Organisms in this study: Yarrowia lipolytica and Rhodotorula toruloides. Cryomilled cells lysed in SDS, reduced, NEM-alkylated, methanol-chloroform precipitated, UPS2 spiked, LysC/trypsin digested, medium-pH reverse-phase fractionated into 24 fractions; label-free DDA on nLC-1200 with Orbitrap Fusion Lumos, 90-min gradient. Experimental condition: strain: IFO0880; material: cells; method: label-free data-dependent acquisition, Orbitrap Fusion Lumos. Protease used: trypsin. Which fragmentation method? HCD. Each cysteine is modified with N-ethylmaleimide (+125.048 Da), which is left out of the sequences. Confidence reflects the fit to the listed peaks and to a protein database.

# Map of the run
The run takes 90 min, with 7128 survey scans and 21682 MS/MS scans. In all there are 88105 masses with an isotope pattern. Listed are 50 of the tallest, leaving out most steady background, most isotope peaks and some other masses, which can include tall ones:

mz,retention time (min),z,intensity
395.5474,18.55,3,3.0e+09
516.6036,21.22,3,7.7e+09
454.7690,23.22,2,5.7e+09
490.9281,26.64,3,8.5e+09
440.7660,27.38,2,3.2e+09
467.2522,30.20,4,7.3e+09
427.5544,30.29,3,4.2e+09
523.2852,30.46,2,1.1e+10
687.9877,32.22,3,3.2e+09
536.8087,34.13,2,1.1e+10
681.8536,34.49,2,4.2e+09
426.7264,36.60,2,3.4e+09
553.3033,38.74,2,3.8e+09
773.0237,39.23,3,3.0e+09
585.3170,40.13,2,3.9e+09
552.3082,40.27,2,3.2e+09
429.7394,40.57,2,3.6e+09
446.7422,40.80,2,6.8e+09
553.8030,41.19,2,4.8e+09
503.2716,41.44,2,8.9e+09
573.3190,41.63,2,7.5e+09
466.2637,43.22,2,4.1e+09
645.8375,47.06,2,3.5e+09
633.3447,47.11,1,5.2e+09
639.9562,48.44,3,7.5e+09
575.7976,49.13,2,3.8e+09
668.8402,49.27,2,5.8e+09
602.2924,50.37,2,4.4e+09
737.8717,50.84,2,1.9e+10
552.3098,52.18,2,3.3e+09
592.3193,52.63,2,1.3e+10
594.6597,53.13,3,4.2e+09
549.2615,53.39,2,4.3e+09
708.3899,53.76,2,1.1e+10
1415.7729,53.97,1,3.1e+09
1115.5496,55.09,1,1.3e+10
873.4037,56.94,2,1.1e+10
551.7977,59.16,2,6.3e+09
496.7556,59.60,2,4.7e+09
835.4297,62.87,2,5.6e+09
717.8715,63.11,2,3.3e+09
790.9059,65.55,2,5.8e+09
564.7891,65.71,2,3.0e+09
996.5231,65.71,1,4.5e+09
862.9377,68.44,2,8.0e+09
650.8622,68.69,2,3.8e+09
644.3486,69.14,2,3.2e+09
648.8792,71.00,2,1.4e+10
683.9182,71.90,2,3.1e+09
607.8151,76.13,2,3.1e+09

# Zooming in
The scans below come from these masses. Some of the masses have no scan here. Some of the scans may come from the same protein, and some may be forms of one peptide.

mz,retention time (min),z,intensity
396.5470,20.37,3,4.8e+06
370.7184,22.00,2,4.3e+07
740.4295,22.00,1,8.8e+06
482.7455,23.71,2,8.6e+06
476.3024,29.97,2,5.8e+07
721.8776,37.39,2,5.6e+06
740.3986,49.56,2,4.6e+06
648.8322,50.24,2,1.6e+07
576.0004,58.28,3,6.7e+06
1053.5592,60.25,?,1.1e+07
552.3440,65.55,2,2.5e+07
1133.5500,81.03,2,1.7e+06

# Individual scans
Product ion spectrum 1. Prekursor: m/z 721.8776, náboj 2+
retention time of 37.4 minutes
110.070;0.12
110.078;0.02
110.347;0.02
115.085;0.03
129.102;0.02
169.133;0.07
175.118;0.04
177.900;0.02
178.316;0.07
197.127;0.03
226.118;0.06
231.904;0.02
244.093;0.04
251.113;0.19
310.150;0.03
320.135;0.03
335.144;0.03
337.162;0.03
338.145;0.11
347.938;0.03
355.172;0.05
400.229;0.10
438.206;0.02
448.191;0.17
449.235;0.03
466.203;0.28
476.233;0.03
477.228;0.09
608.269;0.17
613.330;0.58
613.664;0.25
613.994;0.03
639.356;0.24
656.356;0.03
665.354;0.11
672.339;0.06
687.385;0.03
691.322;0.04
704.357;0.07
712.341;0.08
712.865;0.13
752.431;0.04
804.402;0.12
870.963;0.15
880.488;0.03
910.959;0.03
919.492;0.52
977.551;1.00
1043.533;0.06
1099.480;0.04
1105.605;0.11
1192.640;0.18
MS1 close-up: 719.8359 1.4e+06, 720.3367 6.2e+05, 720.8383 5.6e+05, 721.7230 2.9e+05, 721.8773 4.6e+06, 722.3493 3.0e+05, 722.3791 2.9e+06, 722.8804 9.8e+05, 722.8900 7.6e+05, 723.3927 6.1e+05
Peak assignments: y1 +R = 175.118 | y3 +PQ = 400.229 | y6 +PAA = 639.356 | y7 +L = 752.431 | y8 +Q = 880.488 | y9 +P = 977.551 | y10 +Q = 1105.605 | y11 +S = 1192.640 | y12(2+) +H = 665.354 | b2 +[Acetyl]-AH = 251.113 | b3 +S = 338.145 | b4 +Q = 466.203 | b6 +PQ = 691.322 | b7 +L = 804.402 | b10 +PAA = 1043.533 | y12-H2O(2+) = 656.356 | b3-H2O = 320.135 | b4-H2O = 448.191 | a3 = 310.150 | a4 = 438.206 | precursor-H2O(2+) = 712.865 | internal QP = 226.118 | imm. H = 110.070
Suggested sequence: [Acetyl]-AHSQPQLPAAPQR (firm)
From: Voltage-dependent anion channel-domain containing protein (AAT19DRAFT_12646, A0A2T0AGU2)

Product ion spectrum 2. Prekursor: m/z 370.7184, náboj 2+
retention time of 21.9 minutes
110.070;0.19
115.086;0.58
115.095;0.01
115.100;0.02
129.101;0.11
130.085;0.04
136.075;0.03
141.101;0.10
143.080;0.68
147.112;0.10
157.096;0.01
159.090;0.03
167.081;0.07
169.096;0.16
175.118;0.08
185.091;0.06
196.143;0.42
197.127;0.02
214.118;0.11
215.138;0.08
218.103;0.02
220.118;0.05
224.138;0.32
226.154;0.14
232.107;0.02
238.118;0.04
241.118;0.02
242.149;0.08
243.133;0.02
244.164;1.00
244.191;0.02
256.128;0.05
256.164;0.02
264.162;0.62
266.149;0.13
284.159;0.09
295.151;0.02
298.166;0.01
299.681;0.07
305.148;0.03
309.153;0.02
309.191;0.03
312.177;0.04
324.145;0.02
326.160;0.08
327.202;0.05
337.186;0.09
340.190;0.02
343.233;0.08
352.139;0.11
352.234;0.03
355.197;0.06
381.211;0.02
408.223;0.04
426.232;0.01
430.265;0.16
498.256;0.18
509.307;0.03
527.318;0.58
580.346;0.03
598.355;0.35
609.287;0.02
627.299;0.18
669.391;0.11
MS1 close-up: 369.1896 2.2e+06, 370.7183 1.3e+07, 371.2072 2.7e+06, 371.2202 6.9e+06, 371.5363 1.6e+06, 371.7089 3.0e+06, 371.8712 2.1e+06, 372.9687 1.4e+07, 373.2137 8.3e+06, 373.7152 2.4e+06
Peak assignments: y1 +K = 147.112 | y2 +P = 244.164 | y3 +V = 343.233 | y4 +S = 430.265 | y5 +P = 527.318 | y5(2+) = 264.162 | y6 +A = 598.355 | y6(2+) = 299.681 | y7 +A = 669.391 | b2 +AA = 143.080 | b3 +A = 214.118 | y1-H2O = 129.101 | y1-NH3 = 130.085 | y2-H2O = 226.154 | y5-H2O = 509.307 | y6-H2O = 580.346 | a2 = 115.086 | internal AP-CO = 141.101 | internal PS-CO = 157.096 | internal PS-H2O = 167.081 | internal AP = 169.096 | internal PS = 185.091 | internal VP = 197.127 | internal APS-H2O = 238.118 | internal APS = 256.128 | internal PSV-H2O = 266.149 | internal PSV = 284.159 | internal APSV = 355.197 | internal PSVP = 381.211
Suggested sequence: AAAPSVPK (firm)
From: 60Kd inner membrane protein-domain containing protein (FGENESH: predicted gene_13.25, A0A0K3CL17)

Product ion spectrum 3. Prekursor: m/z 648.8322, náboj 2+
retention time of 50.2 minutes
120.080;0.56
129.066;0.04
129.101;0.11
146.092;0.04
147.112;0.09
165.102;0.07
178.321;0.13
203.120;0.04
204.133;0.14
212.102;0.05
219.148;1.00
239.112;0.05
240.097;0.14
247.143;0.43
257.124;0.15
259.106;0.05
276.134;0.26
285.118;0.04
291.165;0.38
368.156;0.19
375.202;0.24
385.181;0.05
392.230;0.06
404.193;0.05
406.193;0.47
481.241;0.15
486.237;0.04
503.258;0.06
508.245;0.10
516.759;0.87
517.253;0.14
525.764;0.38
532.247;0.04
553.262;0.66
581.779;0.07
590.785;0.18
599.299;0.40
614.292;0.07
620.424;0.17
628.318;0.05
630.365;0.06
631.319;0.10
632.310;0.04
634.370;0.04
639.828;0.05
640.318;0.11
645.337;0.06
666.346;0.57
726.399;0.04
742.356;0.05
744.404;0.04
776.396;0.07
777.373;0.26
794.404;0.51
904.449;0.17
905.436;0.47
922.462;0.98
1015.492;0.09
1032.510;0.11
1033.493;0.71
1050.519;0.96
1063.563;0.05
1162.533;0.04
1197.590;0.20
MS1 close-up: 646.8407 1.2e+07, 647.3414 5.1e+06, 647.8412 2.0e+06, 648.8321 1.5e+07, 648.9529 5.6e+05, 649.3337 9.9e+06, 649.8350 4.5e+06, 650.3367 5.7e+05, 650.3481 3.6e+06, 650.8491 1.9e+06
Peak assignments: y1 +K = 147.112 | y2 +G = 204.133 | y3 +S = 291.165 | y4 +D = 406.193 | y5 +F = 553.262 | y6 +L = 666.346 | y7 +Q = 794.404 | y8 +Q = 922.462 | y9 +Q = 1050.519 | y9(2+) = 525.764 | y10 +F = 1197.590 | y10(2+) = 599.299 | b2 +VF = 247.143 | b3 +Q = 375.202 | b4 +Q = 503.258 | b5 +Q = 631.319 | b6 +L = 744.404 | y1-H2O = 129.101 | y7-H2O = 776.396 | y7-NH3 = 777.373 | y8-H2O = 904.449 | y8-NH3 = 905.436 | y9-H2O = 1032.510 | y9-NH3 = 1033.493 | y9-H2O(2+) = 516.759 | y9-NH3(2+) = 517.253 | y10-NH3(2+) = 590.785 | b4-NH3 = 486.237 | b5-NH3 = 614.292 | b6-H2O = 726.399 | a2 = 219.148 | precursor-H2O(2+) = 639.828 | precursor-NH3(2+) = 640.318 | internal QQ = 257.124 | internal FQ = 276.134 | internal QQQ = 385.181 | internal FQQ = 404.193 | internal FQQQ = 532.247 | imm. F = 120.080
Suggested sequence: VFQQQLFDSGK (firm)
From: phosphoinositide 5-phosphatase (AAT19DRAFT_15340, A0A2T0A6Y6)

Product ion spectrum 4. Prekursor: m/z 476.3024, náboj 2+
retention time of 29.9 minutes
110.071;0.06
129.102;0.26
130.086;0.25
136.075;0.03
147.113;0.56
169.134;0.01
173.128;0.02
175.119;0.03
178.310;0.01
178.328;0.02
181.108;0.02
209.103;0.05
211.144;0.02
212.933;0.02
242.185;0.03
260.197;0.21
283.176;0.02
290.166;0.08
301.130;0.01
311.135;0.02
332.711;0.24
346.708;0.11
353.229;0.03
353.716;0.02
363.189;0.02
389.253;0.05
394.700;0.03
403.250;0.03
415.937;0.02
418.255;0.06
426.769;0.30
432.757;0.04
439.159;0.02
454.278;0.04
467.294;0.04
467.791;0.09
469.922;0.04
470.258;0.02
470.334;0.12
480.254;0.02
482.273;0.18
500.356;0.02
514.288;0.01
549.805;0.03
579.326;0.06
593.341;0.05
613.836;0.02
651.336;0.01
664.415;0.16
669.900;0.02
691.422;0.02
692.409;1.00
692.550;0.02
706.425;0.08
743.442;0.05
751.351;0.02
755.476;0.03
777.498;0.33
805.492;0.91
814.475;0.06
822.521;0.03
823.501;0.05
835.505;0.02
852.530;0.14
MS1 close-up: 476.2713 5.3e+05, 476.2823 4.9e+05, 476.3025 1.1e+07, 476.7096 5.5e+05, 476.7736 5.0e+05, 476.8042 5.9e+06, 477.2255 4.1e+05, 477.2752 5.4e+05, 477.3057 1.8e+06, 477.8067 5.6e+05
Peak assignments: y1 +K = 147.113 | y2 +I = 260.197 | y4 +PL = 470.334 | y6 +RE = 755.476 | y7 +P = 852.530 | y7(2+) = 426.769 | b3 +VPR = 353.229 | b4 +E = 482.273 | b5 +P = 579.326 | b5(2+) = 290.166 | b6 +L = 692.409 | b6(2+) = 346.708 | b7 +I = 805.492 | b7(2+) = 403.250 | y1-H2O = 129.102 | y1-NH3 = 130.086 | y2-H2O = 242.185 | y7-NH3 = 835.505 | y7-NH3(2+) = 418.255 | a2 = 169.134 | a4 = 454.278 | a6 = 664.415 | a7 = 777.498 | precursor-H2O(2+) = 467.294 | precursor-NH3(2+) = 467.791 | internal PL = 211.144 | internal PREP = 480.254 | internal PREPL = 593.341 | internal PREPLI = 706.425
Suggested sequence: VPREPLIK (firm)
From: 60Kd inner membrane protein-domain containing protein (FGENESH: predicted gene_13.25, A0A0K3CL17)

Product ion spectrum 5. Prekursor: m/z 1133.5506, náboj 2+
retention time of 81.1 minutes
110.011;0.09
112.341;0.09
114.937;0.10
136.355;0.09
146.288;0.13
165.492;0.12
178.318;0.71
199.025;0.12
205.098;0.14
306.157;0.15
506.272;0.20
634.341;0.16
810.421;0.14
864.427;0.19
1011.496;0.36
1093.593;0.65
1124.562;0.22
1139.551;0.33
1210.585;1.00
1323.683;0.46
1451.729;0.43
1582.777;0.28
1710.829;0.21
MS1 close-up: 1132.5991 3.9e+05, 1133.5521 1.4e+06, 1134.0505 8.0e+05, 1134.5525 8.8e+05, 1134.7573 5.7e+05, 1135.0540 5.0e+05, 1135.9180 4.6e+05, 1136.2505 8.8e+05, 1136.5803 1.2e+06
Peak assignments: y2 +MR = 306.157 | y4 +SL = 506.272 | y5 +Q = 634.341 | y7 +ET = 864.427 | y8 +F = 1011.496 | y9 +Q = 1139.551 | y10 +A = 1210.585 | y11 +I = 1323.683 | y12 +Q = 1451.729 | y13 +M = 1582.777 | y14 +Q = 1710.829 | precursor-H2O(2+) = 1124.562
Suggested sequence: AAGDLQQMQIAQFETQSLMR (firm)
From: 60Kd inner membrane protein-domain containing protein (FGENESH: predicted gene_13.25, A0A0K3CL17)

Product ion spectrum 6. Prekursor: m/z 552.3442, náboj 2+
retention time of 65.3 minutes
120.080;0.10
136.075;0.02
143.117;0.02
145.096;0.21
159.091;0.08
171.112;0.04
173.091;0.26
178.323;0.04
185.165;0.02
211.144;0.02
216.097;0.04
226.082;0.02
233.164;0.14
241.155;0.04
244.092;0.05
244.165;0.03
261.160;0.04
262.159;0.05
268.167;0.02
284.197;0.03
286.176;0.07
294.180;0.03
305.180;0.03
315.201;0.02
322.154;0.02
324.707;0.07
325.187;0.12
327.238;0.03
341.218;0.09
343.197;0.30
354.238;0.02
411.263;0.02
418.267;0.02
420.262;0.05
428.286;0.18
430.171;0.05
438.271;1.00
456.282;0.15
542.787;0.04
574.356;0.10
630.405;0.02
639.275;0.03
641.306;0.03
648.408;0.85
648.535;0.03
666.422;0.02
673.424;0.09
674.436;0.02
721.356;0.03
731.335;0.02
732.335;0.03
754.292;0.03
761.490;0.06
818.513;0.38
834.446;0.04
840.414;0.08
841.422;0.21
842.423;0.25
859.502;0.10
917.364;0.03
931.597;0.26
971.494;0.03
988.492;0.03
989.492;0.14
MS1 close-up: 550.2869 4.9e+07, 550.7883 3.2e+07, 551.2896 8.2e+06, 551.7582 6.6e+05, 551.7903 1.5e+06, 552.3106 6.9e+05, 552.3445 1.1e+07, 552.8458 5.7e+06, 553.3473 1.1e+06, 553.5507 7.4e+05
Peak assignments: y2 +PK = 244.165 | y3 +P = 341.218 | y4 +P = 438.271 | y6 +PI = 648.408 | y6(2+) = 324.707 | y7 +I = 761.490 | y8 +G = 818.513 | y9 +L = 931.597 | b2 +TA = 173.091 | b3 +L = 286.176 | b4 +G = 343.197 | b5 +I = 456.282 | b7 +PI = 666.422 | y4-H2O = 420.262 | b3-H2O = 268.167 | b4-H2O = 325.187 | a2 = 145.096 | a4 = 315.201 | a5 = 428.286 | internal LG-CO = 143.117 | internal LG = 171.112 | internal IP = 211.144 | internal LGI = 284.197
Suggested sequence: TALGIPIPPPK (firm)
From: 60Kd inner membrane protein-domain containing protein (FGENESH: predicted gene_13.25, A0A0K3CL17)

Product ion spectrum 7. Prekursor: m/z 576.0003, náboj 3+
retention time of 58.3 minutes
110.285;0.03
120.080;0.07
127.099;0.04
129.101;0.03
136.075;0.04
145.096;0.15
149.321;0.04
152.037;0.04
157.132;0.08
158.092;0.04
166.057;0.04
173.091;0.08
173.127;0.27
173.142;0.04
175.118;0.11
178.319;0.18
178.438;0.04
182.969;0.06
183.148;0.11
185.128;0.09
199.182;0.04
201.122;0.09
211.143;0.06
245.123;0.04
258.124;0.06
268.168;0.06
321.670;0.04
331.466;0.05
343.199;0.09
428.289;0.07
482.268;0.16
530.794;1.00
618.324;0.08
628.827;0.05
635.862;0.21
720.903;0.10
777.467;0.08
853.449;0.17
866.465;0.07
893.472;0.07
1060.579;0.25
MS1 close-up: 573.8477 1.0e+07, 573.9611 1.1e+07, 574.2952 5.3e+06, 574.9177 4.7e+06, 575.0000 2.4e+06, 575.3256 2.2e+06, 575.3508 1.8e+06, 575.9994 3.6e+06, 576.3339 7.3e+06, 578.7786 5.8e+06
Compared with scan 6, the neutral mass is about 622.31 Da heavier. The peaks in common include that scan's b2 and b4. Moved by the same mass, divided by the ion's charge: scan 6's y4 to 1060.579 (y10 here), y6(2+) to 635.862 (y12(2+) here).
Peak assignments: y9(2+) = 482.268 | y10 +P = 1060.579 | y10(2+) = 530.794 | y12(2+) +PI = 635.862 | b2 +TA = 173.091 | b4 +LG = 343.199 | y1-H2O = 129.101 | b3-H2O = 268.168 | a2 = 145.096 | internal AL-CO = 157.132 | internal IP-CO = 183.148 | internal AL = 185.128 | internal IP = 211.143
Suggested sequence: TALGIPIPPPKPQPGDK (good)
From: 60Kd inner membrane protein-domain containing protein (FGENESH: predicted gene_13.25, A0A0K3CL17)

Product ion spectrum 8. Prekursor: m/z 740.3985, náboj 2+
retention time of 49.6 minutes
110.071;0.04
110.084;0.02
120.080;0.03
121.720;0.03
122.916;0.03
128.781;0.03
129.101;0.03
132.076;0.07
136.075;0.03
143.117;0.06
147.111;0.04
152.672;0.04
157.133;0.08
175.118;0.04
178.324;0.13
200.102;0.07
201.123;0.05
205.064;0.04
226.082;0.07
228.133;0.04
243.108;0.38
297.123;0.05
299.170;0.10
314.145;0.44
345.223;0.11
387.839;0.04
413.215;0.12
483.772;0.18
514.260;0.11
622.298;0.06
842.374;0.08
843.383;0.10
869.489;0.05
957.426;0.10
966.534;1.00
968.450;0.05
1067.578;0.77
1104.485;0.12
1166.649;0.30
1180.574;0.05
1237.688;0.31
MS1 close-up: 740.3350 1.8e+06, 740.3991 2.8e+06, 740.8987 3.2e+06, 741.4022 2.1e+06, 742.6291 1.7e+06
Peak assignments: y1 +R = 175.118 | y3 +GL = 345.223 | y9 = 869.489 | y10 +P = 966.534 | y10(2+) = 483.772 | y11 +T = 1067.578 | y12 +V = 1166.649 | y13 +A = 1237.688 | b2 +NQ = 243.108 | b3 +A = 314.145 | b4 +V = 413.215 | b5 +T = 514.260 | b2-NH3 = 226.082 | internal QA = 200.102 | internal VT = 201.123 | internal QAV = 299.170
Suggested sequence: NQAVTPPVAAAN[Deamidated]GLR (good)
From: 60Kd inner membrane protein-domain containing protein (FGENESH: predicted gene_13.25, A0A0K3CL17)

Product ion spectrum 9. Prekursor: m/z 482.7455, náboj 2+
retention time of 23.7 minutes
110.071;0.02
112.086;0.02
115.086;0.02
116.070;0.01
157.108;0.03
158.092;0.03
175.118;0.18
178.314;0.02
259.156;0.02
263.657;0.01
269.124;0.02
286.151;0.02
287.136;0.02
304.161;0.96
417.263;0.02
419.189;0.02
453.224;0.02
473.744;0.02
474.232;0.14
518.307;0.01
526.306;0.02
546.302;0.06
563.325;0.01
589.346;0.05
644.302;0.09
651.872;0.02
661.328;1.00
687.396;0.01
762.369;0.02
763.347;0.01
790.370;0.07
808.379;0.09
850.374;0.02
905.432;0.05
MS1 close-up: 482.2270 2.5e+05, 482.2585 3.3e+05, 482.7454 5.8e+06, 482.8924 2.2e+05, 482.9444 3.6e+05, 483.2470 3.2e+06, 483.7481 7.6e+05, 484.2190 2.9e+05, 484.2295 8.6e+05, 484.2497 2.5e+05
Peak assignments: y1 +R = 175.118 | y2 +E = 304.161 | y3 +D = 419.189 | y6 +FLE = 808.379 | b3 +RFL = 417.263 | b4 +E = 546.302 | b5 +D = 661.328 | b6 +E = 790.370 | y1-H2O = 157.108 | y1-NH3 = 158.092 | y2-H2O = 286.151 | y2-NH3 = 287.136 | b5-NH3 = 644.302 | a4 = 518.307 | precursor-H2O(2+) = 473.744 | precursor-NH3(2+) = 474.232 | imm. R-NH3 = 112.086
Suggested sequence: RFLEDER (firm)
From: Vacuolar sorting protein Vps3844 C-terminal domain-containing protein (FGENESH: predicted gene_2.9, A0A0K3C5L4)

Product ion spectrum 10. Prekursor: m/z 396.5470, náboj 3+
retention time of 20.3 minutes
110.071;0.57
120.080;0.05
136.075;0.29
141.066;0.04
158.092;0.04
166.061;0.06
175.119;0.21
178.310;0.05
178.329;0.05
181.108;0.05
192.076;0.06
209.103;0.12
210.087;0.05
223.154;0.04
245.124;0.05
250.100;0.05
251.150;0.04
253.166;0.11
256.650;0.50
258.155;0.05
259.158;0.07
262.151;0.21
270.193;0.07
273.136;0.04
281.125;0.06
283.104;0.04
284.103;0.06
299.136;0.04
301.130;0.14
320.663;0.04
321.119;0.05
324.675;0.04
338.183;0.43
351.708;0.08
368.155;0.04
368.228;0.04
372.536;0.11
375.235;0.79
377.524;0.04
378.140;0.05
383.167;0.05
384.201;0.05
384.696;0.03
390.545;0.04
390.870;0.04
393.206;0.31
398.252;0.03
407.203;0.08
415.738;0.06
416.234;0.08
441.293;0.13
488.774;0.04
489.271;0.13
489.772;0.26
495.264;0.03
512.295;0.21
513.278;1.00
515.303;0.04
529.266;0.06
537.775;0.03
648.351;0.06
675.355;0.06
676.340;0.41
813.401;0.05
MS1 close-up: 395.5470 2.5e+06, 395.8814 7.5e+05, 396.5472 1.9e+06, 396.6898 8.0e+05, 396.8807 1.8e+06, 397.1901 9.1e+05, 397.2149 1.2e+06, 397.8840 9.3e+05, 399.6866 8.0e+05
Peak assignments: y1 +R = 175.119 | y2 +S = 262.151 | y3 +L = 375.235 | y4 +H = 512.295 | y4(2+) = 256.650 | y5 +Y = 675.355 | y5(2+) = 338.183 | y8(2+) +RQD = 537.775 | b2 +LR = 270.193 | b3 +Q = 398.252 | b4 +D = 513.278 | b5 +Y = 676.340 | b6 +H = 813.401 | b6(2+) = 407.203 | y1-NH3 = 158.092 | y2-NH3 = 245.124 | y8-NH3(2+) = 529.266 | b2-NH3 = 253.166 | b4-H2O = 495.264 | a5 = 648.351 | precursor-H2O(3+) = 390.545 | precursor-NH3(3+) = 390.870 | internal HL-CO = 223.154 | internal HL = 251.150 | internal YH-CO = 273.136 | internal YH = 301.130 | imm. H = 110.071 | imm. Y = 136.075
Suggested sequence: LRQDYHLSR (firm)
From: Anaphase-promoting complex subunit 5 (FGENESH: predicted gene_3.402, A0A0K3CC12)

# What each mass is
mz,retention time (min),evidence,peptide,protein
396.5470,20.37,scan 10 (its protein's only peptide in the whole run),LRQDYHLSR,Anaphase-promoting complex subunit 5 (A0A0K3CC12) (rests on one peptide)
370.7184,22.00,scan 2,AAAPSVPK,60Kd inner membrane protein-domain containing protein (A0A0K3CL17)
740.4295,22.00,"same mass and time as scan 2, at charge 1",AAAPSVPK,60Kd inner membrane protein-domain containing protein (A0A0K3CL17)
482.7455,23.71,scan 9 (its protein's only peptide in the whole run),RFLEDER,Vacuolar sorting protein Vps3844 C-terminal domain-containing protein (A0A0K3C5L4) (rests on one peptide)
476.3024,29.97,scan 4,VPREPLIK,60Kd inner membrane protein-domain containing protein (A0A0K3CL17)
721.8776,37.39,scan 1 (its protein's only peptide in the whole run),[Acetyl]-AHSQPQLPAAPQR,Voltage-dependent anion channel-domain containing protein (A0A2T0AGU2) (rests on one peptide)
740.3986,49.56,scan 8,NQAVTPPVAAAN[Deamidated]GLR,60Kd inner membrane protein-domain containing protein (A0A0K3CL17)
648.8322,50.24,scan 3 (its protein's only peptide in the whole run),VFQQQLFDSGK,phosphoinositide 5-phosphatase (A0A2T0A6Y6) (rests on one peptide)
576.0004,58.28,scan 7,TALGIPIPPPKPQPGDK,60Kd inner membrane protein-domain containing protein (A0A0K3CL17)
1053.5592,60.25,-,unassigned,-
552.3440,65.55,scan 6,TALGIPIPPPK,60Kd inner membrane protein-domain containing protein (A0A0K3CL17)
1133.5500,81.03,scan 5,AAGDLQQMQIAQFETQSLMR,60Kd inner membrane protein-domain containing protein (A0A0K3CL17)

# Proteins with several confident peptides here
- Scans 2, 4, 5, 6, 7 and 8: 6 peptides of 60Kd inner membrane protein-domain containing protein (FGENESH: predicted gene_13.25, A0A0K3CL17). These scans cover residues 245-264, 399-415, 463-477 and 503-518 of its 558 residues.